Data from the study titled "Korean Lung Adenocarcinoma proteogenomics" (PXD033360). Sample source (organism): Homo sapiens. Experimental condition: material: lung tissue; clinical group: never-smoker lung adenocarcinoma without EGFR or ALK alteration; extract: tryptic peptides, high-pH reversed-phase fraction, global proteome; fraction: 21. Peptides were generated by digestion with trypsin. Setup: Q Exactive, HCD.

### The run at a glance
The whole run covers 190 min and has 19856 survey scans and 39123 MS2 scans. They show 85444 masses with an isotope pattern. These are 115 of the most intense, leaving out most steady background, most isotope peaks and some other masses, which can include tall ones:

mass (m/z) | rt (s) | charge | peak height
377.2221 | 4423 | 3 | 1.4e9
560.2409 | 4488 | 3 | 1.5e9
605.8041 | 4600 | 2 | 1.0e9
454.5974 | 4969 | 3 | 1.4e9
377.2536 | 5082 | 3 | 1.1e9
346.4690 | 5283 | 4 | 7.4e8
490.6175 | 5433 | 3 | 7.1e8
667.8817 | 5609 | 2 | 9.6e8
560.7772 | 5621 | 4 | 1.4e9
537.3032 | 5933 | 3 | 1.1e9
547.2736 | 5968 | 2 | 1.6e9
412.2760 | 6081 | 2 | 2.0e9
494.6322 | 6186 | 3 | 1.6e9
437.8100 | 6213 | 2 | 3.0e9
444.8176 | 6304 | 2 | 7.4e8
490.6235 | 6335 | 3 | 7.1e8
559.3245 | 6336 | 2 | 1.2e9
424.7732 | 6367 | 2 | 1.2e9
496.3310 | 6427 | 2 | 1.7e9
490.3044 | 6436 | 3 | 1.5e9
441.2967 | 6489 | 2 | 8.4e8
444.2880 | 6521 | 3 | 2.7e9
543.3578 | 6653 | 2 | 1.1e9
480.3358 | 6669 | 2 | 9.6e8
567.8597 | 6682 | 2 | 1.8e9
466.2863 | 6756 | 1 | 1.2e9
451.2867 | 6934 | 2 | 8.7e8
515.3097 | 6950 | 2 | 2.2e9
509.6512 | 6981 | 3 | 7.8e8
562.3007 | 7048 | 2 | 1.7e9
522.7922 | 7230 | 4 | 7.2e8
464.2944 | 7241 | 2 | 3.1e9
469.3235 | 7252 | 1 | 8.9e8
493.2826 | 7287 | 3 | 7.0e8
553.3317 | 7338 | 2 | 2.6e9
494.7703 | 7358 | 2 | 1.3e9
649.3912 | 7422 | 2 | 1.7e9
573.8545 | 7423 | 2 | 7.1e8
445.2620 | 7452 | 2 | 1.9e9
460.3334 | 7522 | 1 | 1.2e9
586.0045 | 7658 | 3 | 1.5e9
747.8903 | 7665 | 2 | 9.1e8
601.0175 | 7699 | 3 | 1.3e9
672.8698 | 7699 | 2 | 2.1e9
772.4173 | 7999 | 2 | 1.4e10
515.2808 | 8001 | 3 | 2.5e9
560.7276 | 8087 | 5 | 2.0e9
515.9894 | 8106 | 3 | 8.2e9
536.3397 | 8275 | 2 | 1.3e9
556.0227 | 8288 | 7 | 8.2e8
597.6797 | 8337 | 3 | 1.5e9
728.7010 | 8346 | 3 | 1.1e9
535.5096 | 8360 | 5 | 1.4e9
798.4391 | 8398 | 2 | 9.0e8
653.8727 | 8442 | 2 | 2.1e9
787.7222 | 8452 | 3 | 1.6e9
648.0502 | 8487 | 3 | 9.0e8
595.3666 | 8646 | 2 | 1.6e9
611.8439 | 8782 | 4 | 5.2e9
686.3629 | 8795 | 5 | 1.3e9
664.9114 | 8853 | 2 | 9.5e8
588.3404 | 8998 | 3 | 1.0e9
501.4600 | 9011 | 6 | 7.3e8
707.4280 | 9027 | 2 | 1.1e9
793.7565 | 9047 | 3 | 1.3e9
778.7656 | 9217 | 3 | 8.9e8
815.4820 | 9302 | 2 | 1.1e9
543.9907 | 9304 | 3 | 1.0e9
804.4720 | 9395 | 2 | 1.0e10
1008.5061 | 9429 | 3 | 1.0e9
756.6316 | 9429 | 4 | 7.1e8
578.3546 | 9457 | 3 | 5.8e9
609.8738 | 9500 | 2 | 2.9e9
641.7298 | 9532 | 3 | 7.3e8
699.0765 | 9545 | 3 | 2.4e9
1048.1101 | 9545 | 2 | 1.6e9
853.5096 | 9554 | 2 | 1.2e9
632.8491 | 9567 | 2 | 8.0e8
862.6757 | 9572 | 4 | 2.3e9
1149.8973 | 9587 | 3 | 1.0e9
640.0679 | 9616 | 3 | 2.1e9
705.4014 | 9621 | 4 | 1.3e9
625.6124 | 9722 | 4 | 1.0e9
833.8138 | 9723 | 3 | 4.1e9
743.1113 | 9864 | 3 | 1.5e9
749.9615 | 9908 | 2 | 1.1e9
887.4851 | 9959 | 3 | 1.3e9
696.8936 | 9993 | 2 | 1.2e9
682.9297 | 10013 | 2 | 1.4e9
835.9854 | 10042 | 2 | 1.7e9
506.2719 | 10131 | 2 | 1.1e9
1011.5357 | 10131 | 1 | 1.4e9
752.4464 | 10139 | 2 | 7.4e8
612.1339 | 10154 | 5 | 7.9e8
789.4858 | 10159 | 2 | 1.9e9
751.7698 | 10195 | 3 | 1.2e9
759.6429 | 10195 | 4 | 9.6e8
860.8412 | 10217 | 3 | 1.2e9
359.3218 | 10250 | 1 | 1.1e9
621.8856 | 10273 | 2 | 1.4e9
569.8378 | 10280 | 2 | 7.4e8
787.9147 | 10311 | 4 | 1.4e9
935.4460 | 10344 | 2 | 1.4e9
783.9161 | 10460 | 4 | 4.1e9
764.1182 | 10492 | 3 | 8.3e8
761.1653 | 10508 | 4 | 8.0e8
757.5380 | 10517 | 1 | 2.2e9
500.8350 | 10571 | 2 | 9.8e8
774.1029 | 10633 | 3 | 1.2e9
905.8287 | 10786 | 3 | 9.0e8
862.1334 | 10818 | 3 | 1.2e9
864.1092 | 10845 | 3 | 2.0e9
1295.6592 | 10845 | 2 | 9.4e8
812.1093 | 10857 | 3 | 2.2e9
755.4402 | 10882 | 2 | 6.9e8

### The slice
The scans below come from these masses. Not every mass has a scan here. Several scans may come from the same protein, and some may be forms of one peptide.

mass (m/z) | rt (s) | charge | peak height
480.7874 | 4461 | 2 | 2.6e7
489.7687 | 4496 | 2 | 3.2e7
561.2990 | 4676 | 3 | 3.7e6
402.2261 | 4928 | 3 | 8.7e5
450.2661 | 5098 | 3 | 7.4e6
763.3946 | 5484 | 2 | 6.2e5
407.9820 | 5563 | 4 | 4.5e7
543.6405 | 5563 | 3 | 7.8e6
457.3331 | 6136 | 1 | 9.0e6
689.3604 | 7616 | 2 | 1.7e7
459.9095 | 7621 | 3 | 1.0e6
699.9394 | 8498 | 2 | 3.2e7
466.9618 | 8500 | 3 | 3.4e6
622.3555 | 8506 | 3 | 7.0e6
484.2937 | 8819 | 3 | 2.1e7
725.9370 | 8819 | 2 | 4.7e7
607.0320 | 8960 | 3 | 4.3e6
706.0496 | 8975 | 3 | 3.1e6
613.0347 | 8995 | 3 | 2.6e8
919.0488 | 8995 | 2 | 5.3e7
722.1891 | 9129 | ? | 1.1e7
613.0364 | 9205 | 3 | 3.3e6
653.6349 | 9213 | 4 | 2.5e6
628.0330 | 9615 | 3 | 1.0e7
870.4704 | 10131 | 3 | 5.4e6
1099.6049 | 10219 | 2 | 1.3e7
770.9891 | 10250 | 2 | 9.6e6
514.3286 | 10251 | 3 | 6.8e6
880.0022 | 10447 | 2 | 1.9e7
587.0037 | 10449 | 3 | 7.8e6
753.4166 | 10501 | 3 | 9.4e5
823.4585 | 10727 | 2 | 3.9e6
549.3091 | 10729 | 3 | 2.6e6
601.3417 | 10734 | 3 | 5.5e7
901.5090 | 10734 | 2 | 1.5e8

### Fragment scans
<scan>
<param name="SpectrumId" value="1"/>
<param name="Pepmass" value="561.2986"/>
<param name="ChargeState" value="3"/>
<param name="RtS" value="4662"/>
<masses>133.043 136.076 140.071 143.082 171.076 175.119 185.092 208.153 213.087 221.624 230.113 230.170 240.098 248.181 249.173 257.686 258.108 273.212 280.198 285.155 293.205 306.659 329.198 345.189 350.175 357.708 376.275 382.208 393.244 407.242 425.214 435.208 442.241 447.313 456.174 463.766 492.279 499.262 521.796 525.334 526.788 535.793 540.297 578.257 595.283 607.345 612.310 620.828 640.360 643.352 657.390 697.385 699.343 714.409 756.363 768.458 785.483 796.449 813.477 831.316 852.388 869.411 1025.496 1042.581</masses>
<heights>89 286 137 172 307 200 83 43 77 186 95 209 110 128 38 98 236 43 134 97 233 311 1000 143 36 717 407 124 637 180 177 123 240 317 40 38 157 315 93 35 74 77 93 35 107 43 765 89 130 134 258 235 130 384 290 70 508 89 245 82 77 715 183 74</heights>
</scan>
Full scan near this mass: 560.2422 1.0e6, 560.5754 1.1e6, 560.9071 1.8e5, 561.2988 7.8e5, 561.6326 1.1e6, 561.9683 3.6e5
Hits:
  (tmt)-RGVDGVP(ox)GSP(ox)GPP(ox)GR | more likely than not
Source protein: Collagen alpha-4(IV) chain (COL4A4, P53420), if the peptide is right
Fragment assignments:
| m/z | ion |
|---|---|
| 175.119 | y1 |
| 345.189 | y3 |
| 442.241 | y4 |
| 221.624 | y4^2 |
| 499.262 | y5 |
| 612.310 | y6 |
| 306.659 | y6^2 |
| 699.343 | y7 |
| 350.175 | y7^2 |
| 756.363 | y8 |
| 869.411 | y9 |
| 435.208 | y9^2 |
| 1025.496 | y11 |
| 657.390 | b4 |
| 329.198 | b4^2 |
| 714.409 | b5 |
| 357.708 | b5^2 |
| 813.477 | b6 |
| 407.242 | b6^2 |
| 463.766 | b7^2 |
| 492.279 | b8^2 |
| 535.793 | b9^2 |
| 620.828 | b11^2 |
| 425.214 | y4-NH3 |
| 595.283 | y6-NH3 |
| 852.388 | y9-NH3 |
| 525.334 | b3-NH3 |
| 640.360 | b4-NH3 |
| 697.385 | b5-NH3 |
| 796.449 | b6-NH3 |
| 526.788 | b9-H2O^2 |
| 785.483 | a6 |
| 143.082 | int(P(ox)G-CO) |
| 171.076 | int(P(ox)G) |
| 240.098 | int(P(ox)GS-H2O) |
| 258.108 | int(P(ox)GS) |
| 230.170 | cleaved tag |

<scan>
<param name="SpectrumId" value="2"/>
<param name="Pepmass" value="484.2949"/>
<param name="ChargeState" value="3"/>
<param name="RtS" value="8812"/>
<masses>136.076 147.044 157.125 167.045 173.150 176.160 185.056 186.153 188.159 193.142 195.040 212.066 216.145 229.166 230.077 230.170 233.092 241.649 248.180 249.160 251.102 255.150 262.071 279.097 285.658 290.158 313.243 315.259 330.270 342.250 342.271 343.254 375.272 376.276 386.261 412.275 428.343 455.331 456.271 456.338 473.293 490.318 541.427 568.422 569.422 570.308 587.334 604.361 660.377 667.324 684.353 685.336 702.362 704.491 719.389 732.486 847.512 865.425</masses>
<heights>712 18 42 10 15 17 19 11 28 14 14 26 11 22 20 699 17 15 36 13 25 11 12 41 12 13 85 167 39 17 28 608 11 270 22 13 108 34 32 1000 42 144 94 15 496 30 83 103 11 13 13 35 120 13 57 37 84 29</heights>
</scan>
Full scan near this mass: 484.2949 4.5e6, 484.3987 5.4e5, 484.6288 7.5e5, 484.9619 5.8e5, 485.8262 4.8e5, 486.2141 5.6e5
Hits:
  (tmt)-LLIYDNNK(tmt) | almost certain
Source protein: Immunoglobulin lambda variable 1-51 (IGLV1-51, P01701)
Fragment assignments:
| m/z | ion |
|---|---|
| 376.276 | y1 |
| 490.318 | y2 |
| 604.361 | y3 |
| 719.389 | y4 |
| 343.254 | b1 |
| 456.338 | b2 |
| 569.422 | b3 |
| 732.486 | b4 |
| 847.512 | b5 |
| 473.293 | y2-NH3 |
| 587.334 | y3-NH3 |
| 702.362 | y4-NH3 |
| 865.425 | y5-NH3 |
| 315.259 | a1 |
| 428.343 | a2 |
| 541.427 | a3 |
| 704.491 | a4 |
| 230.077 | int(DN) |
| 251.102 | int(YD-CO) |
| 279.097 | int(YD) |
| 136.076 | imm. Y |
| 230.170 | cleaved tag |

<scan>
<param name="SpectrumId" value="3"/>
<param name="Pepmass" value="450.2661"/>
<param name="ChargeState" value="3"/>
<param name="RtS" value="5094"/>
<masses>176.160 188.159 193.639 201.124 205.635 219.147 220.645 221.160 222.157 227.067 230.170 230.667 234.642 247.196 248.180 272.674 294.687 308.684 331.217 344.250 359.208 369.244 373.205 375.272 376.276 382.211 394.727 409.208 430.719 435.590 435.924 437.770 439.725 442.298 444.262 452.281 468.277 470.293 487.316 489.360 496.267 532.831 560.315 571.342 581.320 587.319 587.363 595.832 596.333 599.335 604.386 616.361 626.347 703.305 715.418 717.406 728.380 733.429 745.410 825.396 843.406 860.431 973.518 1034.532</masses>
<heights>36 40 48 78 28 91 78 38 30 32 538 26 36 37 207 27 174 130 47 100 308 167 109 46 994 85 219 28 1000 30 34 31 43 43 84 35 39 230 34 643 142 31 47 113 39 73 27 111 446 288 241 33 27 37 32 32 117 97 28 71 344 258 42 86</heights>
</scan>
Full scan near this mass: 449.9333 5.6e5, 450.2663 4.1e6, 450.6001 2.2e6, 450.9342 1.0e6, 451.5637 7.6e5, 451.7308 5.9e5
Hits:
  (tmt)-RTEEDLK(tmt) | almost certain
Source protein: Tumor susceptibility gene 101 protein (TSG101, Q99816)
Fragment assignments:
| m/z | ion |
|---|---|
| 376.276 | y1 |
| 489.360 | y2 |
| 604.386 | y3 |
| 733.429 | y4 |
| 193.639 | b1^2 |
| 487.316 | b2 |
| 616.361 | b3 |
| 308.684 | b3^2 |
| 745.410 | b4 |
| 373.205 | b4^2 |
| 860.431 | b5 |
| 430.719 | b5^2 |
| 973.518 | b6 |
| 587.363 | y3-NH3 |
| 715.418 | y4-H2O |
| 470.293 | b2-NH3 |
| 599.335 | b3-NH3 |
| 728.380 | b4-NH3 |
| 843.406 | b5-NH3 |
| 717.406 | a4 |
| 444.262 | precursor-H2O^3 |
| 230.170 | cleaved tag |

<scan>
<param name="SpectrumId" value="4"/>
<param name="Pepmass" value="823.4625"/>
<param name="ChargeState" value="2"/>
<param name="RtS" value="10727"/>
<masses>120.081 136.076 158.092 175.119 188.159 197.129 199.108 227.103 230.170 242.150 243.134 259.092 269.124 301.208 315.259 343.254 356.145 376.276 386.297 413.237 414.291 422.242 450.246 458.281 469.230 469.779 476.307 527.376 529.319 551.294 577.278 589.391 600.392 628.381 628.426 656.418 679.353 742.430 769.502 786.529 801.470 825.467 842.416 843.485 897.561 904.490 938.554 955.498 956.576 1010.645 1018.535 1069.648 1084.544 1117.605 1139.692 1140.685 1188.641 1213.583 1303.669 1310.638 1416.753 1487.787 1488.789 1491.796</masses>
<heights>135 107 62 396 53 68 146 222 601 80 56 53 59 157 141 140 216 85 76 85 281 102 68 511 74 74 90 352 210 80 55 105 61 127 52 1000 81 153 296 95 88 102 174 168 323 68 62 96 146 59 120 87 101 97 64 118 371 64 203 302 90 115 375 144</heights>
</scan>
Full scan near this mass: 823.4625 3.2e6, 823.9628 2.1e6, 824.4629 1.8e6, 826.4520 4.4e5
Hits:
  (tmt)-LDAVNTLLAMAER | almost certain
Source protein: Myoferlin (MYOF, Q9NZM1)
Fragment assignments:
| m/z | ion |
|---|---|
| 175.119 | y1 |
| 577.278 | y5 |
| 904.490 | y8 |
| 1018.535 | y9 |
| 1117.605 | y10 |
| 1188.641 | y11 |
| 1303.669 | y12 |
| 343.254 | b1 |
| 458.281 | b2 |
| 529.319 | b3 |
| 628.381 | b4 |
| 742.430 | b5 |
| 843.485 | b6 |
| 1069.648 | b8 |
| 1140.685 | b9 |
| 158.092 | y1-NH3 |
| 825.467 | b6-H2O |
| 938.554 | b7-H2O |
| 315.259 | a1 |
| 600.392 | a4 |
| 230.170 | cleaved tag |

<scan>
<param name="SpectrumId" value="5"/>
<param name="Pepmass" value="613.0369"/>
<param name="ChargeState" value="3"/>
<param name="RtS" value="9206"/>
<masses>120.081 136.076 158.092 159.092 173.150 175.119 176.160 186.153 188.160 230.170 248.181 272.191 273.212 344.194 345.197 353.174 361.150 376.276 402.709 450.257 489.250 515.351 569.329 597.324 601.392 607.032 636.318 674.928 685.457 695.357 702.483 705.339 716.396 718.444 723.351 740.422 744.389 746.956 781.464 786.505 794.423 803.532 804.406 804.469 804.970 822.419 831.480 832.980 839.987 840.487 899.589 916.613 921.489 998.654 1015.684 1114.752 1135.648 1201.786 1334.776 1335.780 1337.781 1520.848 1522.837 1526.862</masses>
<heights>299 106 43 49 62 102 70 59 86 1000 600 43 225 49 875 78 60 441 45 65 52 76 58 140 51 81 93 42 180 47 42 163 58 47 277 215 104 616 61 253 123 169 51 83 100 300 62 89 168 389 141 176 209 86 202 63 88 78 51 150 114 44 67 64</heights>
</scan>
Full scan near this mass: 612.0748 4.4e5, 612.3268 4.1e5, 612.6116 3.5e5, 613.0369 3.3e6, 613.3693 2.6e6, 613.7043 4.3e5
Hits:
  (tmt)-DGSFSVVITGLRK(tmt) | almost certain
Source protein: Polymeric immunoglobulin receptor (PIGR, P01833)
Fragment assignments:
| m/z | ion |
|---|---|
| 376.276 | y1 |
| 702.483 | y4 |
| 803.532 | y5 |
| 916.613 | y6 |
| 1015.684 | y7 |
| 1114.752 | y8 |
| 1201.786 | y9 |
| 601.392 | y9^2 |
| 674.928 | y10^2 |
| 718.444 | y11^2 |
| 746.956 | y12^2 |
| 345.197 | b1 |
| 489.250 | b3 |
| 636.318 | b4 |
| 723.351 | b5 |
| 822.419 | b6 |
| 921.489 | b7 |
| 515.351 | y2-NH3 |
| 685.457 | y4-NH3 |
| 786.505 | y5-NH3 |
| 899.589 | y6-NH3 |
| 998.654 | y7-NH3 |
| 705.339 | b5-H2O |
| 804.406 | b6-H2O |
| 695.357 | a5 |
| 794.423 | a6 |
| 607.032 | precursor-H2O^3 |
| 120.081 | imm. F |
| 230.170 | cleaved tag |

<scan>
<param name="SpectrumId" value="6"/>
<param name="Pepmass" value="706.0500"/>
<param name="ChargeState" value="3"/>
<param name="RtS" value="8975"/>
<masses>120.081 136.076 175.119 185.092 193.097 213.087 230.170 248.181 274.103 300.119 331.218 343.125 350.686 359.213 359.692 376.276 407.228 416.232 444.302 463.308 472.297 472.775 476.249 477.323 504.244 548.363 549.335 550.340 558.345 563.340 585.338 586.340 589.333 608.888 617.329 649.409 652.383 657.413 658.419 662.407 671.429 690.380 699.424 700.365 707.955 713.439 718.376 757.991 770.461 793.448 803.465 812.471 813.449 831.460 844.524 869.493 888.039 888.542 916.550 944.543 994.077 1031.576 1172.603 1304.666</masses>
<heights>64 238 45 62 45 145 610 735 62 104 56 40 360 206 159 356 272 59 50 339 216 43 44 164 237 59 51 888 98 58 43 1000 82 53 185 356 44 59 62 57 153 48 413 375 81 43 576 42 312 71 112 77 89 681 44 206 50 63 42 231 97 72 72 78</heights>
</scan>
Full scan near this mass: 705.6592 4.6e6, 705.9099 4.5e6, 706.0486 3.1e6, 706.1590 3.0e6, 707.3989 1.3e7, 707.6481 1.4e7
Hits:
  (tmt)-GGC(cam)ITLISSEGYVSSK(tmt) | almost certain
Source protein: Polymeric immunoglobulin receptor (PIGR, P01833)
Fragment assignments:
| m/z | ion |
|---|---|
| 376.276 | y1 |
| 463.308 | y2 |
| 550.340 | y3 |
| 649.409 | y4 |
| 812.471 | y5 |
| 869.493 | y6 |
| 1172.603 | y9 |
| 504.244 | b3 |
| 617.329 | b4 |
| 718.376 | b5 |
| 831.460 | b6 |
| 944.543 | b7 |
| 1031.576 | b8 |
| 1304.666 | b11 |
| 813.449 | b6-H2O |
| 476.249 | a3 |
| 589.333 | a4 |
| 690.380 | a5 |
| 803.465 | a6 |
| 916.550 | a7 |
| 274.103 | int(SEG) |
| 136.076 | imm. Y |
| 230.170 | cleaved tag |

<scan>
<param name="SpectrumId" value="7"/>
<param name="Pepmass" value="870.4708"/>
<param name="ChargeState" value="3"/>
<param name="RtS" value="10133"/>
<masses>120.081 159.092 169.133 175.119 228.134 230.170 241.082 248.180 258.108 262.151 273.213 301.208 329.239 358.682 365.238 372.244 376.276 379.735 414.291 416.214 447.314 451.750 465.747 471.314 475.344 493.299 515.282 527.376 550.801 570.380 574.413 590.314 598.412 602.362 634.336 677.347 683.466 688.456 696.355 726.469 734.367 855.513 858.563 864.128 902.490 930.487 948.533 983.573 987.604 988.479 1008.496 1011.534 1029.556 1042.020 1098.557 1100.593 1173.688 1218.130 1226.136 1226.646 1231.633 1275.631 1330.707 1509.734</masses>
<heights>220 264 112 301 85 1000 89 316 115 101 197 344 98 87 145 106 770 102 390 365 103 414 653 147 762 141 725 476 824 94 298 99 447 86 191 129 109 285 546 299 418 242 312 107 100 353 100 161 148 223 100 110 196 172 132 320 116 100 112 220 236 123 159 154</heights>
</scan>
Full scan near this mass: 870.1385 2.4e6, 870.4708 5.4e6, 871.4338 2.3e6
Hits:
  (tmt)-ALLAQEQVSFFEEERNILSR via the M+1 peak | almost certain
Source protein: Citron Rho-interacting kinase (CIT, O14578)
Fragment assignments:
| m/z | ion |
|---|---|
| 175.119 | y1 |
| 262.151 | y2 |
| 602.362 | y5 |
| 379.735 | y6^2 |
| 301.208 | b1 |
| 414.291 | b2 |
| 527.376 | b3 |
| 598.412 | b4 |
| 726.469 | b5 |
| 855.513 | b6 |
| 983.573 | b7 |
| 1275.631 | y10-NH3 |
| 1509.734 | y12-NH3 |
| 273.213 | a1 |
| 864.128 | precursor-H2O^3 |
| 120.081 | imm. F |
| 230.170 | cleaved tag |

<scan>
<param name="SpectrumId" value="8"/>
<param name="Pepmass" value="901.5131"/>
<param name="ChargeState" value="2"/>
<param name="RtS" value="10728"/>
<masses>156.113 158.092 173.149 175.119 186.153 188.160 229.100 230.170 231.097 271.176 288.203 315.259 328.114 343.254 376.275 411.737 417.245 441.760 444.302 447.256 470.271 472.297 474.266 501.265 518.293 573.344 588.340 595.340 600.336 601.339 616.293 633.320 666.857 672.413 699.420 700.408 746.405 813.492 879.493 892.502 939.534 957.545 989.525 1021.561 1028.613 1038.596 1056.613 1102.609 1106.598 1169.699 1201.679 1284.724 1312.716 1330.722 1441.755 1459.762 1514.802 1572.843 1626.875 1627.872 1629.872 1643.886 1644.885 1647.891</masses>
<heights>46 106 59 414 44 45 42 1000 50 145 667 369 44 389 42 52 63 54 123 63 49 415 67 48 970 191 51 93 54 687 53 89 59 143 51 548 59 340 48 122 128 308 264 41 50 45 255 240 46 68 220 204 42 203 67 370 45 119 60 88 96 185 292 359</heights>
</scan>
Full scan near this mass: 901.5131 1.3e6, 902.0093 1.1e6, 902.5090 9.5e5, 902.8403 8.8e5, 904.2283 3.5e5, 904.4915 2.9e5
Hits:
  (tmt)-IEEVLSGVLDTELR | almost certain
Source protein: Protein SON (SON, P18583)
Fragment assignments:
| m/z | ion |
|---|---|
| 175.119 | y1 |
| 288.203 | y2 |
| 417.245 | y3 |
| 518.293 | y4 |
| 633.320 | y5 |
| 746.405 | y6 |
| 989.525 | y9 |
| 1102.609 | y10 |
| 1201.679 | y11 |
| 1330.722 | y12 |
| 1459.762 | y13 |
| 343.254 | b1 |
| 472.297 | b2 |
| 601.339 | b3 |
| 700.408 | b4 |
| 813.492 | b5 |
| 957.545 | b7 |
| 1056.613 | b8 |
| 1169.699 | b9 |
| 1284.724 | b10 |
| 1514.802 | b12 |
| 158.092 | y1-NH3 |
| 271.176 | y2-NH3 |
| 501.265 | y4-NH3 |
| 616.293 | y5-NH3 |
| 1312.716 | y12-H2O |
| 1441.755 | y13-H2O |
| 939.534 | b7-H2O |
| 1038.596 | b8-H2O |
| 315.259 | a1 |
| 444.302 | a2 |
| 573.344 | a3 |
| 672.413 | a4 |
| 1028.613 | a8 |
| 892.502 | precursor-H2O^2 |
| 231.097 | int(TE) |
| 230.170 | cleaved tag |

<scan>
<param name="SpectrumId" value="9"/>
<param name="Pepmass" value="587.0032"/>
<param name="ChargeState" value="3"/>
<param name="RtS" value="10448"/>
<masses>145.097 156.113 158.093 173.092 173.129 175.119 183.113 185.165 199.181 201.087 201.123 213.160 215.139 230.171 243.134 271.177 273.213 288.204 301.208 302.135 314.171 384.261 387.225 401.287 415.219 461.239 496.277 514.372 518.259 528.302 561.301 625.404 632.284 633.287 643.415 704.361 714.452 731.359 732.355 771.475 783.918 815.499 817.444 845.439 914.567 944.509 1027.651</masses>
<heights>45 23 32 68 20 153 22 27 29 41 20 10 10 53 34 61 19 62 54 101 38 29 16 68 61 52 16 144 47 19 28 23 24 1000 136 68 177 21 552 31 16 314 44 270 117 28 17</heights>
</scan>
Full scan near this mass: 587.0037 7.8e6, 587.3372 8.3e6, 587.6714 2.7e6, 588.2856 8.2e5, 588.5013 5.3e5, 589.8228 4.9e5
Hits:
  (tmt)-AC(cam)GDVLVTAELILR | almost certain
Source protein: Myoferlin (MYOF, Q9NZM1)
Fragment assignments:
| m/z | ion |
|---|---|
| 175.119 | y1 |
| 288.204 | y2 |
| 401.287 | y3 |
| 514.372 | y4 |
| 643.415 | y5 |
| 714.452 | y6 |
| 815.499 | y7 |
| 914.567 | y8 |
| 1027.651 | y9 |
| 301.208 | b1 |
| 461.239 | b2 |
| 518.259 | b3 |
| 633.287 | b4 |
| 732.355 | b5 |
| 845.439 | b6 |
| 944.509 | b7 |
| 158.093 | y1-NH3 |
| 271.177 | y2-NH3 |
| 384.261 | y3-NH3 |
| 625.404 | y5-H2O |
| 273.213 | a1 |
| 704.361 | a5 |
| 817.444 | a6 |
| 145.097 | int(TA-CO) |
| 173.092 | int(TA) |
| 173.129 | int(VT-CO) |
| 183.113 | int(VT-H2O) |
| 185.165 | int(VL-CO) |
| 201.087 | int(AE) |
| 201.123 | int(VT) |
| 213.160 | int(VL) |
| 215.139 | int(EL-CO) |
| 243.134 | int(EL) |
| 302.135 | int(TAE) |
| 314.171 | int(AEL) |
| 415.219 | int(TAEL) |
| 230.171 | cleaved tag |

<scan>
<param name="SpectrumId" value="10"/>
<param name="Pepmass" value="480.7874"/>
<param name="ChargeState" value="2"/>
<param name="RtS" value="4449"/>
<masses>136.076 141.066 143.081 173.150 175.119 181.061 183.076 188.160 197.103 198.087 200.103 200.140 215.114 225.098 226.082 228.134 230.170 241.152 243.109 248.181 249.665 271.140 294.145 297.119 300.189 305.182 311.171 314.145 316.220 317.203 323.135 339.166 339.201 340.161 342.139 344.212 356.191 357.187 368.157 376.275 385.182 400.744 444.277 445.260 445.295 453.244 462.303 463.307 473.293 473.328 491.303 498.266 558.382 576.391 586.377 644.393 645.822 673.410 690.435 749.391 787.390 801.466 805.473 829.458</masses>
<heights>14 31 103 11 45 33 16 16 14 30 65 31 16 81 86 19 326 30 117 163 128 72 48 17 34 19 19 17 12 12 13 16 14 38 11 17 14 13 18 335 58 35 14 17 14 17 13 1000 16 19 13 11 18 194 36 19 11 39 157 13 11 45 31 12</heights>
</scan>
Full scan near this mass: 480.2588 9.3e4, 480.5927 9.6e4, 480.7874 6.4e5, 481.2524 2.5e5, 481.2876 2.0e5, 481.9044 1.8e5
Hits:
  AAQNISK(tmt) | almost certain
Source protein: Prohibitin-2 (PHB2, Q99623)
Fragment assignments:
| m/z | ion |
|---|---|
| 376.275 | y1 |
| 463.307 | y2 |
| 576.391 | y3 |
| 690.435 | y4 |
| 143.081 | b2 |
| 271.140 | b3 |
| 385.182 | b4 |
| 498.266 | b5 |
| 445.295 | y2-H2O |
| 558.382 | y3-H2O |
| 673.410 | y4-NH3 |
| 801.466 | y5-NH3 |
| 400.744 | y5-H2O^2 |
| 368.157 | b4-NH3 |
| 357.187 | a4 |
| 200.103 | int(AQ) |
| 200.140 | int(NI-CO) |
| 215.114 | int(QN-CO) |
| 228.134 | int(NI) |
| 243.109 | int(QN) |
| 314.145 | int(AQN) |
| 356.191 | int(QNI) |
| 230.170 | cleaved tag |

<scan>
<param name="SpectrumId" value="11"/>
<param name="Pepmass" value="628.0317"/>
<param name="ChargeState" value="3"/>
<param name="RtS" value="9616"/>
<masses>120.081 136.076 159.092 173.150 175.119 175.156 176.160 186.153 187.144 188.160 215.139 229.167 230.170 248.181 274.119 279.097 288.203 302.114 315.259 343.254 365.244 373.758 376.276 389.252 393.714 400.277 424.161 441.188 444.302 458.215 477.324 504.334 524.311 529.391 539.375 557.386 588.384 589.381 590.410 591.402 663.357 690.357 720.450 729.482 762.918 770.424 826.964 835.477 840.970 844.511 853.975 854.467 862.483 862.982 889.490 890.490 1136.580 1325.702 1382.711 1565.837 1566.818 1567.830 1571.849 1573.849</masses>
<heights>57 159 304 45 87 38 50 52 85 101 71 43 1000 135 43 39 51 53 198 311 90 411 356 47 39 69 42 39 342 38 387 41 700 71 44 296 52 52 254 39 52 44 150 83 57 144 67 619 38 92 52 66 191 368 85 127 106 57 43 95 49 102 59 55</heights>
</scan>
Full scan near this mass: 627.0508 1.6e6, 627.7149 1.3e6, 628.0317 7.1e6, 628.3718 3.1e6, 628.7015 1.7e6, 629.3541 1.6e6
Hits:
  (tmt)-LTIYDWDRLTK(tmt) | almost certain
Source protein: Myoferlin (MYOF, Q9NZM1)
Fragment assignments:
| m/z | ion |
|---|---|
| 376.276 | y1 |
| 477.324 | y2 |
| 590.410 | y3 |
| 373.758 | y4^2 |
| 524.311 | y6^2 |
| 1325.702 | y8 |
| 663.357 | y8^2 |
| 770.424 | y10^2 |
| 343.254 | b1 |
| 444.302 | b2 |
| 557.386 | b3 |
| 720.450 | b4 |
| 835.477 | b5 |
| 1136.580 | b7 |
| 729.482 | y4-NH3 |
| 365.244 | y4-NH3^2 |
| 844.511 | y5-NH3 |
| 539.375 | b3-H2O |
| 315.259 | a1 |
| 529.391 | a3 |
| 187.144 | int(TI-CO) |
| 215.139 | int(TI) |
| 274.119 | int(DW-CO) |
| 279.097 | int(YD) |
| 302.114 | int(DW) |
| 458.215 | int(WDR) |
| 136.076 | imm. Y |
| 159.092 | imm. W |
| 230.170 | cleaved tag |

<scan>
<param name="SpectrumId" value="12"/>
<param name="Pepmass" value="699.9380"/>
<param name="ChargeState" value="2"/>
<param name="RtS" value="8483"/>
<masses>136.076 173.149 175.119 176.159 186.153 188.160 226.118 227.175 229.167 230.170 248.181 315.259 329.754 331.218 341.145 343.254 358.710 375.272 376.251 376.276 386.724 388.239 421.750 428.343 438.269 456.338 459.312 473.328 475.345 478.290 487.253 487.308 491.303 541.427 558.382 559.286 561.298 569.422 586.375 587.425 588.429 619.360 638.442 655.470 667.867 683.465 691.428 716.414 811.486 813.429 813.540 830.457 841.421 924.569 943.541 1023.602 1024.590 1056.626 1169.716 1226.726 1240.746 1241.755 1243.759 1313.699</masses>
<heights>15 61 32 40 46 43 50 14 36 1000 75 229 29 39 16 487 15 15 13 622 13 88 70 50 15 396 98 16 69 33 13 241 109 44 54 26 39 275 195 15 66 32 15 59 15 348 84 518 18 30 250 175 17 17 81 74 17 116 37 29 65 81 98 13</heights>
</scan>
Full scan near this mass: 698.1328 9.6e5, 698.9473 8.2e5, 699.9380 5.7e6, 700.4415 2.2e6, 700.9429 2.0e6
Hits:
  (tmt)-ILLNPQDK(tmt) | almost certain
Source protein: Polymeric immunoglobulin receptor (PIGR, P01833)
Fragment assignments:
| m/z | ion |
|---|---|
| 376.276 | y1 |
| 491.303 | y2 |
| 619.360 | y3 |
| 716.414 | y4 |
| 358.710 | y4^2 |
| 830.457 | y5 |
| 943.541 | y6 |
| 1056.626 | y7 |
| 343.254 | b1 |
| 456.338 | b2 |
| 569.422 | b3 |
| 683.465 | b4 |
| 1023.602 | b7 |
| 813.429 | y5-NH3 |
| 315.259 | a1 |
| 428.343 | a2 |
| 541.427 | a3 |
| 655.470 | a4 |
| 691.428 | precursor-NH3^2 |
| 226.118 | int(PQ) |
| 227.175 | int(LL) |
| 341.145 | int(PQD) |
| 438.269 | int(LLNP) |
| 230.170 | cleaved tag |

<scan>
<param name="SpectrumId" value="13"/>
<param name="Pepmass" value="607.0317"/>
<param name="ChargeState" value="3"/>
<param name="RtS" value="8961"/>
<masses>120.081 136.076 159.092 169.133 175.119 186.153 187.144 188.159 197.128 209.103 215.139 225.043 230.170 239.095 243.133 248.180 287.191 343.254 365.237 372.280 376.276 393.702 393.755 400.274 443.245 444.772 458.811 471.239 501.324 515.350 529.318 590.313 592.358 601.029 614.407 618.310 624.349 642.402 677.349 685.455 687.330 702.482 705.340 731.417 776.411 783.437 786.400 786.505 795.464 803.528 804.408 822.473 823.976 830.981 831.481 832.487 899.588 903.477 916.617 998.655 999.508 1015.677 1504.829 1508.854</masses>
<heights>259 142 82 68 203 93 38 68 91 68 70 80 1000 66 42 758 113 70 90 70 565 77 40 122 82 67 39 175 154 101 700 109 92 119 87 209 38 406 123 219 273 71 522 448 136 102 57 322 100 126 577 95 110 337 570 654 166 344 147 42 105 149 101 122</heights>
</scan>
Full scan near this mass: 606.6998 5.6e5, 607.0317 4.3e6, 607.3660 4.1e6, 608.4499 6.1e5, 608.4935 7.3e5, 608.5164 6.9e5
Hits:
  (tmt)-D(-h2o)GSFSVVITGLRK(tmt) | about even
  (tmt)-DGS(-h2o)FSVVITGLRK(tmt) | about even
The peaks do not settle the modification site.
Source protein: Polymeric immunoglobulin receptor (PIGR, P01833)
Fragment assignments, assuming the first:
| m/z | ion |
|---|---|
| 376.276 | y1 |
| 702.482 | y4 |
| 803.528 | y5 |
| 916.617 | y6 |
| 458.811 | y6^2 |
| 1015.677 | y7 |
| 471.239 | b3 |
| 618.310 | b4 |
| 705.340 | b5 |
| 804.408 | b6 |
| 903.477 | b7 |
| 515.350 | y2-NH3 |
| 685.455 | y4-NH3 |
| 786.505 | y5-NH3 |
| 393.755 | y5-NH3^2 |
| 899.588 | y6-NH3 |
| 998.655 | y7-NH3 |
| 687.330 | b5-H2O |
| 786.400 | b6-H2O |
| 443.245 | a3 |
| 590.313 | a4 |
| 677.349 | a5 |
| 776.411 | a6 |
| 601.029 | precursor-H2O^3 |
| 120.081 | imm. F |
| 230.170 | cleaved tag |

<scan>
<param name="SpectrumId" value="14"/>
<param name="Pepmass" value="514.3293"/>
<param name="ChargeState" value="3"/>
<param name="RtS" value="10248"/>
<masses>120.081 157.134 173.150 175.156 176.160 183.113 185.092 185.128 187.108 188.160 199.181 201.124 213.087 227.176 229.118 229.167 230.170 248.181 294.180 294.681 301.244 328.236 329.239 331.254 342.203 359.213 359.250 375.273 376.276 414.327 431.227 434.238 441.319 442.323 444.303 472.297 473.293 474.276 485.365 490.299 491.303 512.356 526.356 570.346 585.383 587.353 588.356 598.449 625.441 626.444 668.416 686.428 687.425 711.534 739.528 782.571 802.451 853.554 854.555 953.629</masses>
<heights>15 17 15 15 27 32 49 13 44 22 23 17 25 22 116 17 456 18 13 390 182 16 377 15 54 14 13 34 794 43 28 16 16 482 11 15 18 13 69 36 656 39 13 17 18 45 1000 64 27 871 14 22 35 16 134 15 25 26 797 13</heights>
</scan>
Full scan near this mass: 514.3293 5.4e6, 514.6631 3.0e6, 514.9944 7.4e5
Hits:
  (tmt)-VLALLDVPDK(tmt) | almost certain
Source protein: Golgi-resident adenosine 3',5'-bisphosphate 3'-phosphatase (BPNT2, Q9NX62)
Fragment assignments:
| m/z | ion |
|---|---|
| 376.276 | y1 |
| 491.303 | y2 |
| 588.356 | y3 |
| 294.681 | y3^2 |
| 687.425 | y4 |
| 802.451 | y5 |
| 329.239 | b1 |
| 442.323 | b2 |
| 626.444 | b4 |
| 739.528 | b5 |
| 854.555 | b6 |
| 953.629 | b7 |
| 359.250 | y1-NH3 |
| 473.293 | y2-H2O |
| 474.276 | y2-NH3 |
| 570.346 | y3-H2O |
| 301.244 | a1 |
| 414.327 | a2 |
| 485.365 | a3 |
| 598.449 | a4 |
| 711.534 | a5 |
| 157.134 | int(LA-CO) |
| 185.092 | int(PD-CO) |
| 185.128 | int(LA) |
| 199.181 | int(LL-CO) |
| 201.124 | int(LD-CO) |
| 213.087 | int(PD) |
| 227.176 | int(LL) |
| 229.118 | int(LD) |
| 342.203 | int(LLD) |
| 230.170 | cleaved tag |

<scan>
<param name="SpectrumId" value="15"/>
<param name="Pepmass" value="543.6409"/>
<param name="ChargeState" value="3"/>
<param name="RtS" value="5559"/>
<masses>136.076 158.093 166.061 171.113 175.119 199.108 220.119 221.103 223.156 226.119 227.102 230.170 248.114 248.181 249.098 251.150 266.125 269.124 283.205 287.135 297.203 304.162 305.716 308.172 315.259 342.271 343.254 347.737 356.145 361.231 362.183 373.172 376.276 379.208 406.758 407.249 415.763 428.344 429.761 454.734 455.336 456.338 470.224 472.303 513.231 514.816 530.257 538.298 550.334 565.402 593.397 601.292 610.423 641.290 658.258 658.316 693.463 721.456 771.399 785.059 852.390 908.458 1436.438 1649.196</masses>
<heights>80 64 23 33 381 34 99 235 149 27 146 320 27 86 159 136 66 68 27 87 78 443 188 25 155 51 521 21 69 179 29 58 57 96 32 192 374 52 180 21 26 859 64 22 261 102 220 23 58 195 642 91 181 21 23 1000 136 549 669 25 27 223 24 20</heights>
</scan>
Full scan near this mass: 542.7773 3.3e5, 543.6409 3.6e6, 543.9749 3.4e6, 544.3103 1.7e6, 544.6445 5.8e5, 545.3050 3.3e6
Hits:
  (tmt)-ILHQHLGAPEER | almost certain
Source protein: Myoferlin (MYOF, Q9NZM1)
Fragment assignments:
| m/z | ion |
|---|---|
| 175.119 | y1 |
| 304.162 | y2 |
| 530.257 | y4 |
| 601.292 | y5 |
| 658.316 | y6 |
| 771.399 | y7 |
| 908.458 | y8 |
| 454.734 | y8^2 |
| 343.254 | b1 |
| 456.338 | b2 |
| 593.397 | b3 |
| 297.203 | b3^2 |
| 721.456 | b4 |
| 361.231 | b4^2 |
| 429.761 | b5^2 |
| 514.816 | b7^2 |
| 550.334 | b8^2 |
| 158.093 | y1-NH3 |
| 287.135 | y2-NH3 |
| 513.231 | y4-NH3 |
| 641.290 | y6-NH3 |
| 315.259 | a1 |
| 428.344 | a2 |
| 565.402 | a3 |
| 693.463 | a4 |
| 171.113 | int(LG) |
| 199.108 | int(PE-CO) |
| 223.156 | int(LH-CO) |
| 226.119 | int(GAP) |
| 227.102 | int(PE) |
| 251.150 | int(LH) |
| 266.125 | int(HQ) |
| 308.172 | int(HLG) |
| 356.145 | int(PEE) |
| 379.208 | int(LHQ) |
| 230.170 | cleaved tag |

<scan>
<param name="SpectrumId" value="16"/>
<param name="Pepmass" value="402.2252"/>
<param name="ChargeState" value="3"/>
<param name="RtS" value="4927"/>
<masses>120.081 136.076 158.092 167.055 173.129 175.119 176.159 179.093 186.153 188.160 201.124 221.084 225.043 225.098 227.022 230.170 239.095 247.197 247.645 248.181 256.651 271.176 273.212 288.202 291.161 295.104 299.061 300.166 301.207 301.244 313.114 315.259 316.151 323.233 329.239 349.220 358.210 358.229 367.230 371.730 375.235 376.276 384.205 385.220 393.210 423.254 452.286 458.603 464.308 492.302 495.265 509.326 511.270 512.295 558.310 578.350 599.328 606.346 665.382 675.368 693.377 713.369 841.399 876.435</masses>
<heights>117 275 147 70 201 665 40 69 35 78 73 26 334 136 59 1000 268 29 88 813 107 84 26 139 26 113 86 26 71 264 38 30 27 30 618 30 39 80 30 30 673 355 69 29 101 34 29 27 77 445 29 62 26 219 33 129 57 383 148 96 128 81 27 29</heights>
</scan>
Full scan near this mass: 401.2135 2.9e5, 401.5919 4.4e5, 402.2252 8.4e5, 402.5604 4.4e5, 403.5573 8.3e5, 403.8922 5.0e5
Hits:
  (tmt)-VYNSHSLR | almost certain
Source protein: Myoferlin (MYOF, Q9NZM1)
Fragment assignments:
| m/z | ion |
|---|---|
| 175.119 | y1 |
| 288.202 | y2 |
| 375.235 | y3 |
| 512.295 | y4 |
| 256.651 | y4^2 |
| 599.328 | y5 |
| 300.166 | y5^2 |
| 713.369 | y6 |
| 876.435 | y7 |
| 329.239 | b1 |
| 492.302 | b2 |
| 606.346 | b3 |
| 693.377 | b4 |
| 158.092 | y1-NH3 |
| 271.176 | y2-NH3 |
| 358.210 | y3-NH3 |
| 495.265 | y4-NH3 |
| 247.645 | y4-H2O^2 |
| 291.161 | y5-H2O^2 |
| 675.368 | b4-H2O |
| 301.244 | a1 |
| 464.308 | a2 |
| 578.350 | a3 |
| 665.382 | a4 |
| 173.129 | int(SL-CO) |
| 201.124 | int(SL) |
| 225.098 | int(SH) |
| 136.076 | imm. Y |
| 230.170 | cleaved tag |

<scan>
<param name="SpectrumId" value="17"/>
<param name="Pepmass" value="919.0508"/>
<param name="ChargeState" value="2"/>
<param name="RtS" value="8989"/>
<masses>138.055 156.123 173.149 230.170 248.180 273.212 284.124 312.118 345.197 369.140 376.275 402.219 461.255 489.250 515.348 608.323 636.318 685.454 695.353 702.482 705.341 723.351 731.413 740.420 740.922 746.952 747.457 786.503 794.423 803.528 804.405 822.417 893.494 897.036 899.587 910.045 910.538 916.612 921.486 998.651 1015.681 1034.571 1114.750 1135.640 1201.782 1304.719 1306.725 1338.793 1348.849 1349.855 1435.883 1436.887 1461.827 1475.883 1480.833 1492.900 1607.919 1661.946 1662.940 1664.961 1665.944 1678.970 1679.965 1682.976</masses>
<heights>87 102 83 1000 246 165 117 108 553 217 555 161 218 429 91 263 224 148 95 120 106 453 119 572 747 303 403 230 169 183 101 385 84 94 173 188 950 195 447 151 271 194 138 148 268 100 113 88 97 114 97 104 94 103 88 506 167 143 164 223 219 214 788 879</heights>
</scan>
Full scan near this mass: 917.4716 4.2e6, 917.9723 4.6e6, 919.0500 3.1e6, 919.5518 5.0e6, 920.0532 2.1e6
Same neutral mass as scan 5, in a different charge state, but 4 min earlier. The peaks in common include scan 5's y1, y4, y5, y6, y7, y8, y9 and y12^2.
Hits:
  (tmt)-DGSFSVVITGLRK(tmt) | almost certain
Source protein: Polymeric immunoglobulin receptor (PIGR, P01833)
Fragment assignments:
| m/z | ion |
|---|---|
| 376.275 | y1 |
| 702.482 | y4 |
| 803.528 | y5 |
| 916.612 | y6 |
| 1015.681 | y7 |
| 1114.750 | y8 |
| 1201.782 | y9 |
| 1348.849 | y10 |
| 1435.883 | y11 |
| 1492.900 | y12 |
| 746.952 | y12^2 |
| 345.197 | b1 |
| 402.219 | b2 |
| 489.250 | b3 |
| 636.318 | b4 |
| 723.351 | b5 |
| 822.417 | b6 |
| 921.486 | b7 |
| 1034.571 | b8 |
| 1461.827 | b12 |
| 731.413 | b12^2 |
| 515.348 | y2-NH3 |
| 685.454 | y4-NH3 |
| 786.503 | y5-NH3 |
| 899.587 | y6-NH3 |
| 998.651 | y7-NH3 |
| 1475.883 | y12-NH3 |
| 705.341 | b5-H2O |
| 804.405 | b6-H2O |
| 461.255 | a3 |
| 608.323 | a4 |
| 695.353 | a5 |
| 794.423 | a6 |
| 893.494 | a7 |
| 910.045 | precursor-H2O^2 |
| 910.538 | precursor-NH3^2 |
| 230.170 | cleaved tag |
| 747.457 | y12^2 iso1 |
| 1349.855 | y10 iso1 |
| 1436.887 | y11 iso1 |

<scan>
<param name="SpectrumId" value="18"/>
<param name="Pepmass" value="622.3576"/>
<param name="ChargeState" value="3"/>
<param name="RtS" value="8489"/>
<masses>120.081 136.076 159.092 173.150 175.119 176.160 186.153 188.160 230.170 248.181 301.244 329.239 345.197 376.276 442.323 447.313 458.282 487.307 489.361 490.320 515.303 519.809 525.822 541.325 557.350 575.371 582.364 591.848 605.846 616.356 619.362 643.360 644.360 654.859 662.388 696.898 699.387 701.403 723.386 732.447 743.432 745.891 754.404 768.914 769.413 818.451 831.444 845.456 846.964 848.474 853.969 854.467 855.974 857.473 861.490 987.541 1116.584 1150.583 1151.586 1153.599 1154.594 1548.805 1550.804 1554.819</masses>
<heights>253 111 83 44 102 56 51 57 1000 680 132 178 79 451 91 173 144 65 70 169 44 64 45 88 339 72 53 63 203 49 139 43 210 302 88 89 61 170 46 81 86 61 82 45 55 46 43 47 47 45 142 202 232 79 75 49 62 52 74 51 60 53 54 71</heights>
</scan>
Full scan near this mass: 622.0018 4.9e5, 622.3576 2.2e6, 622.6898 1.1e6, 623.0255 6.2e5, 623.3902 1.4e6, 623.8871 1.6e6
Hits:
  (tmt)-VLDSGFREIENK(tmt) | almost certain
Source protein: Polymeric immunoglobulin receptor (PIGR, P01833)
Fragment assignments:
| m/z | ion |
|---|---|
| 376.276 | y1 |
| 490.320 | y2 |
| 619.362 | y3 |
| 732.447 | y4 |
| 861.490 | y5 |
| 654.859 | y9^2 |
| 768.914 | y11^2 |
| 329.239 | b1 |
| 442.323 | b2 |
| 557.350 | b3 |
| 701.403 | b5 |
| 848.474 | b6 |
| 987.541 | b7-NH3 |
| 1116.584 | b8-NH3 |
| 301.244 | a1 |
| 616.356 | precursor-H2O^3 |
| 120.081 | imm. F |
| 230.170 | cleaved tag |
| 769.413 | y11^2 iso1 |

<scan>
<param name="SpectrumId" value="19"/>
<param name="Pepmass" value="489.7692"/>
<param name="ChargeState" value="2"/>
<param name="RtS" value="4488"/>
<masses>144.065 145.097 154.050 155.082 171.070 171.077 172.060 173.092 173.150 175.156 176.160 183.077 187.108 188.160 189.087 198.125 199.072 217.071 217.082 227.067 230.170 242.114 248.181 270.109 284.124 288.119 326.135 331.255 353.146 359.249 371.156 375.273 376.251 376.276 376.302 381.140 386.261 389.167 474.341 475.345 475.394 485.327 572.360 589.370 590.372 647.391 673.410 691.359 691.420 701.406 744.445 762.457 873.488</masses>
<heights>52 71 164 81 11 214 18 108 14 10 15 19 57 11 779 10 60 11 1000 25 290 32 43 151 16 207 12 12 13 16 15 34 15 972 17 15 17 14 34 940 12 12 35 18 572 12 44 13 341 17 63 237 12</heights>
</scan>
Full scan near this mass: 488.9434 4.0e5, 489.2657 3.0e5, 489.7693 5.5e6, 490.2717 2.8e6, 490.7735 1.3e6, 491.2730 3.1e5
Hits:
  SEATDVK(tmt) | almost certain
Source protein: Myoferlin (MYOF, Q9NZM1)
Fragment assignments:
| m/z | ion |
|---|---|
| 376.276 | y1 |
| 475.345 | y2 |
| 590.372 | y3 |
| 691.420 | y4 |
| 762.457 | y5 |
| 217.082 | b2 |
| 288.119 | b3 |
| 389.167 | b4 |
| 359.249 | y1-NH3 |
| 572.360 | y3-H2O |
| 673.410 | y4-H2O |
| 744.445 | y5-H2O |
| 873.488 | y6-H2O |
| 199.072 | b2-H2O |
| 270.109 | b3-H2O |
| 371.156 | b4-H2O |
| 189.087 | a2 |
| 145.097 | int(AT-CO) |
| 155.082 | int(AT-H2O) |
| 173.092 | int(AT) |
| 230.170 | cleaved tag |

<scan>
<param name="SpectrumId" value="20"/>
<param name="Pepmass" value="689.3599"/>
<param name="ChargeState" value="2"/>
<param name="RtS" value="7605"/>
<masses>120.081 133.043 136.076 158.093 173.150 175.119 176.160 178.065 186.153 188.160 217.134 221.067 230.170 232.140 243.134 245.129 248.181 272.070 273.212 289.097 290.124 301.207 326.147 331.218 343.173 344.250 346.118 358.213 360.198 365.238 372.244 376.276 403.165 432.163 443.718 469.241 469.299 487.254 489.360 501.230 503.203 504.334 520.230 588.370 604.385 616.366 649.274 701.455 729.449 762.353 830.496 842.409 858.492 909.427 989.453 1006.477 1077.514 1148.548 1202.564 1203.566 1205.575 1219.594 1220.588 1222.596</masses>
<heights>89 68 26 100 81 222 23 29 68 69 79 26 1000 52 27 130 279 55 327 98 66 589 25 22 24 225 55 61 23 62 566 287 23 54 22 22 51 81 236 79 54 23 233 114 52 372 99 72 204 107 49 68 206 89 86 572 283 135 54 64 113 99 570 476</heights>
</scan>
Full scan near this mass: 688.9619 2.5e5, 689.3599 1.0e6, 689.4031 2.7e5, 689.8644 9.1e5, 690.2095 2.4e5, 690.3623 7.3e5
Hits:
  (tmt)-AAPFLEC(cam)QGR | almost certain
Source protein: Collagen alpha-4(IV) chain (COL4A4, P53420)
Fragment assignments:
| m/z | ion |
|---|---|
| 175.119 | y1 |
| 232.140 | y2 |
| 360.198 | y3 |
| 520.230 | y4 |
| 649.274 | y5 |
| 762.353 | y6 |
| 909.427 | y7 |
| 1006.477 | y8 |
| 1077.514 | y9 |
| 301.207 | b1 |
| 372.244 | b2 |
| 469.299 | b3 |
| 616.366 | b4 |
| 729.449 | b5 |
| 858.492 | b6 |
| 158.093 | y1-NH3 |
| 343.173 | y3-NH3 |
| 503.203 | y4-NH3 |
| 989.453 | y8-NH3 |
| 273.212 | a1 |
| 344.250 | a2 |
| 588.370 | a4 |
| 701.455 | a5 |
| 830.496 | a6 |
| 217.134 | int(PF-CO) |
| 243.134 | int(LE) |
| 245.129 | int(PF) |
| 289.097 | int(C(cam)Q) |
| 346.118 | int(C(cam)QG) |
| 358.213 | int(PFL) |
| 403.165 | int(LEC(cam)) |
| 487.254 | int(PFLE) |
| 120.081 | imm. F |
| 133.043 | imm. C(cam) |
| 230.170 | cleaved tag |

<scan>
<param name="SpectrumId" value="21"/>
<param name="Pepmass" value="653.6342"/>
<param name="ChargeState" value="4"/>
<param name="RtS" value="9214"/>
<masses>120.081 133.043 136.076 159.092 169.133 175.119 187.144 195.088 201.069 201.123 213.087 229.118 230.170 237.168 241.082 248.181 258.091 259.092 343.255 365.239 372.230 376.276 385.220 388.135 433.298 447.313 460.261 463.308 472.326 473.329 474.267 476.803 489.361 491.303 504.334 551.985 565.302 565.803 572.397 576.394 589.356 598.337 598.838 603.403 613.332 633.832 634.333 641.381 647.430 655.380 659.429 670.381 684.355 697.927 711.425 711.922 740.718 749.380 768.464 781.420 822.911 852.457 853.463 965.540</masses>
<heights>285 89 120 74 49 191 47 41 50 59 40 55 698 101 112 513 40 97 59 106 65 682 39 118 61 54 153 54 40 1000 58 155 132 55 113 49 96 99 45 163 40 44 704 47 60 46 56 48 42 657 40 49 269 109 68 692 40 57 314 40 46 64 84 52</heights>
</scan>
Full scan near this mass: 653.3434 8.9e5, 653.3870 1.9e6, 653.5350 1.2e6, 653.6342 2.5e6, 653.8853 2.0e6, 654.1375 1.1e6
Hits:
  (tmt)-K(tmt)LHDEDLLLVEGMSVPK(tmt) via the M+1 peak | almost certain
Source protein: Bifunctional UDP-N-acetylglucosamine 2-epimerase/N-acetylmannosamine kinase (GNE, Q9Y223)
Fragment assignments:
| m/z | ion |
|---|---|
| 376.276 | y1 |
| 473.329 | y2 |
| 237.168 | y2^2 |
| 572.397 | y3 |
| 659.429 | y4 |
| 476.803 | b4^2 |
| 598.838 | b6^2 |
| 655.380 | b7^2 |
| 711.922 | b8^2 |
| 768.464 | b9^2 |
| 201.123 | int(DL-CO) |
| 229.118 | int(DL) |
| 230.170 | cleaved tag |

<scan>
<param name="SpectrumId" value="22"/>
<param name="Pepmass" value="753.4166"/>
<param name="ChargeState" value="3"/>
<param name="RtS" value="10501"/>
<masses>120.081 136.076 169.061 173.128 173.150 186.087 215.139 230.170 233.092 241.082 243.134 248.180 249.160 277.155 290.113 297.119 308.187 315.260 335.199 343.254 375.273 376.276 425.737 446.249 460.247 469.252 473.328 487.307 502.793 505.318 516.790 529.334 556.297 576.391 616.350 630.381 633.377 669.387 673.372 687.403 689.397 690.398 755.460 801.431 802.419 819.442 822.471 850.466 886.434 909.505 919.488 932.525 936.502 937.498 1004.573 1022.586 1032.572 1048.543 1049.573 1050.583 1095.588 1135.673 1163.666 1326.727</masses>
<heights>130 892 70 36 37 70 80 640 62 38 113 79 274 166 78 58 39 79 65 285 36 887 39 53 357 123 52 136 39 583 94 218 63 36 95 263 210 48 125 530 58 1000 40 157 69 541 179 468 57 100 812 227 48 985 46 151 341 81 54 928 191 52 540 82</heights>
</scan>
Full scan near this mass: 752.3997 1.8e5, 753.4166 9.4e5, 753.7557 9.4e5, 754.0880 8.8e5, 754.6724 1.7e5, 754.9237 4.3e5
Hits:
  (tmt)-LWTGYSLLYLEGQEK(tmt) | highly likely
Source protein: Collagen alpha-4(IV) chain (COL4A4, P53420)
Fragment assignments:
| m/z | ion |
|---|---|
| 376.276 | y1 |
| 505.318 | y2 |
| 633.377 | y3 |
| 690.398 | y4 |
| 819.442 | y5 |
| 932.525 | y6 |
| 1095.588 | y7 |
| 343.254 | b1 |
| 529.334 | b2 |
| 630.381 | b3 |
| 687.403 | b4 |
| 850.466 | b5 |
| 937.498 | b6 |
| 1050.583 | b7 |
| 1163.666 | b8 |
| 1326.727 | b9 |
| 487.307 | y2-H2O |
| 616.350 | y3-NH3 |
| 308.187 | y3-H2O^2 |
| 673.372 | y4-NH3 |
| 801.431 | y5-H2O |
| 802.419 | y5-NH3 |
| 669.387 | b4-H2O |
| 919.488 | b6-H2O |
| 1032.572 | b7-H2O |
| 315.260 | a1 |
| 822.471 | a5 |
| 909.505 | a6 |
| 1022.586 | a7 |
| 1135.673 | a8 |
| 186.087 | int(GQ) |
| 215.139 | int(LE-CO) |
| 243.134 | int(LE) |
| 249.160 | int(LY-CO) |
| 277.155 | int(LY) |
| 136.076 | imm. Y |
| 230.170 | cleaved tag |

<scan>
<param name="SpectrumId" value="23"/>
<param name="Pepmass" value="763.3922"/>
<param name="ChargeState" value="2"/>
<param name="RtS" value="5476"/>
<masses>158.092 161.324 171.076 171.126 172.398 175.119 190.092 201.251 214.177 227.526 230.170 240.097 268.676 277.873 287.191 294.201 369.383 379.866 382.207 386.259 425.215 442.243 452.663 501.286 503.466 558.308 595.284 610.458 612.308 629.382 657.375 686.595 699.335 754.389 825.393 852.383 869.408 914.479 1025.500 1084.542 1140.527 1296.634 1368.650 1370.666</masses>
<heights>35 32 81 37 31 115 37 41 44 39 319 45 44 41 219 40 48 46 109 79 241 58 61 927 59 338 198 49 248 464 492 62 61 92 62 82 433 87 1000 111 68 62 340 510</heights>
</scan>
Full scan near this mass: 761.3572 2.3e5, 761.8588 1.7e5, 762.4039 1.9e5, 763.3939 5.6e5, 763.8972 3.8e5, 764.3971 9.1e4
Hits:
  (tmt)-GVDGVP(ox)GSP(ox)GPP(ox)GR | more likely than not
Source protein: Collagen alpha-4(IV) chain (COL4A4, P53420), if the peptide is right
Fragment assignments:
| m/z | ion |
|---|---|
| 175.119 | y1 |
| 442.243 | y4 |
| 612.308 | y6 |
| 699.335 | y7 |
| 869.408 | y9 |
| 1025.500 | y11 |
| 1140.527 | y12 |
| 287.191 | b1 |
| 386.259 | b2 |
| 501.286 | b3 |
| 558.308 | b4 |
| 657.375 | b5 |
| 914.479 | b8 |
| 1084.542 | b10 |
| 158.092 | y1-NH3 |
| 425.215 | y4-NH3 |
| 595.284 | y6-NH3 |
| 852.383 | y9-NH3 |
| 629.382 | a5 |
| 754.389 | precursor-H2O^2 |
| 171.076 | int(P(ox)G) |
| 230.170 | cleaved tag |

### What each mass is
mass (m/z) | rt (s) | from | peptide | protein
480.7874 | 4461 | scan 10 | AAQNISK(tmt) | PHB2
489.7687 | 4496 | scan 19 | SEATDVK(tmt) | MYOF
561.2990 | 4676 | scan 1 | (tmt)-RGVDGVP(ox)GSP(ox)GPP(ox)GR (uncertain) | COL4A4, if the peptide is right
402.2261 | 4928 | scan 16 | (tmt)-VYNSHSLR | MYOF
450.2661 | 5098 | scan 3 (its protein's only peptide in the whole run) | (tmt)-RTEEDLK(tmt) | TSG101 (rests on one peptide)
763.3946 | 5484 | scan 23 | (tmt)-GVDGVP(ox)GSP(ox)GPP(ox)GR (uncertain) | COL4A4, if the peptide is right
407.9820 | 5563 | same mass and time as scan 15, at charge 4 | (tmt)-ILHQHLGAPEER | MYOF
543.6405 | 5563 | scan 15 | (tmt)-ILHQHLGAPEER | MYOF
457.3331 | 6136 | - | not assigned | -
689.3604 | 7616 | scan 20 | (tmt)-AAPFLEC(cam)QGR | COL4A4
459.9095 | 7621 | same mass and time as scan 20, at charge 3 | (tmt)-AAPFLEC(cam)QGR | COL4A4
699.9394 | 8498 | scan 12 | (tmt)-ILLNPQDK(tmt) | PIGR
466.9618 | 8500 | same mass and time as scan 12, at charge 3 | (tmt)-ILLNPQDK(tmt) | PIGR
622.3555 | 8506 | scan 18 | (tmt)-VLDSGFREIENK(tmt) | PIGR
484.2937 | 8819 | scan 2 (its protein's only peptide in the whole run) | (tmt)-LLIYDNNK(tmt) | IGLV1-51 (rests on one peptide)
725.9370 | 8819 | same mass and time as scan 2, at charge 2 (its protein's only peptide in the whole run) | (tmt)-LLIYDNNK(tmt) | IGLV1-51 (rests on one peptide)
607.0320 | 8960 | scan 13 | (tmt)-D(-h2o)GSFSVVITGLRK(tmt) (site uncertain) | PIGR
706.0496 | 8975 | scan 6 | (tmt)-GGC(cam)ITLISSEGYVSSK(tmt) | PIGR
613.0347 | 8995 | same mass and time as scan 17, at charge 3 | (tmt)-DGSFSVVITGLRK(tmt) | PIGR
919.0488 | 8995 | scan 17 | (tmt)-DGSFSVVITGLRK(tmt) | PIGR
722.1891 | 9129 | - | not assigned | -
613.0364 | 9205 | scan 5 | (tmt)-DGSFSVVITGLRK(tmt) | PIGR
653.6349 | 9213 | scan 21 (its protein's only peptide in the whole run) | (tmt)-K(tmt)LHDEDLLLVEGMSVPK(tmt) via the M+1 peak | GNE (rests on one peptide)
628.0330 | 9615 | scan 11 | (tmt)-LTIYDWDRLTK(tmt) | MYOF
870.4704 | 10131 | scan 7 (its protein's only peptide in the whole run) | (tmt)-ALLAQEQVSFFEEERNILSR via the M+1 peak | CIT (rests on one peptide)
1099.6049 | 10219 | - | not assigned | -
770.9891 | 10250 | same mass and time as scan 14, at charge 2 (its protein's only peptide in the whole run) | (tmt)-VLALLDVPDK(tmt) | BPNT2 (rests on one peptide)
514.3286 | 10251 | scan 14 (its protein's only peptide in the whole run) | (tmt)-VLALLDVPDK(tmt) | BPNT2 (rests on one peptide)
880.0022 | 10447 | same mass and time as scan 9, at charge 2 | (tmt)-AC(cam)GDVLVTAELILR | MYOF
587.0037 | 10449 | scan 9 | (tmt)-AC(cam)GDVLVTAELILR | MYOF
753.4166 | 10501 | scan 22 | (tmt)-LWTGYSLLYLEGQEK(tmt) | COL4A4
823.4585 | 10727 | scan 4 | (tmt)-LDAVNTLLAMAER | MYOF
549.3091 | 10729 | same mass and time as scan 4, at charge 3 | (tmt)-LDAVNTLLAMAER | MYOF
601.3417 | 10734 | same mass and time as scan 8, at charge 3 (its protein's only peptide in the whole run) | (tmt)-IEEVLSGVLDTELR | SON (rests on one peptide)
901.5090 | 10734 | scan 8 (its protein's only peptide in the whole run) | (tmt)-IEEVLSGVLDTELR | SON (rests on one peptide)

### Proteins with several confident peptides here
- Scans 4, 9, 11, 15, 16 and 19: 6 peptides of Myoferlin (MYOF, Q9NZM1). These scans cover residues 265-272, 440-450, 654-666, 742-748, 1259-1272 and 1715-1726 of its 2061 residues.
- Scans 5, 6, 12, 13, 17 and 18: 4 peptides of Polymeric immunoglobulin receptor (PIGR, P01833). These scans cover residues 62-77, 297-317 and 586-597 of its 764 residues.
- Scans 20 and 22: 2 peptides of Collagen alpha-4(IV) chain (COL4A4, P53420). These scans cover residues 1487-1501 and 1628-1637 of its 1690 residues. Scans 1 and 23 may belong here too.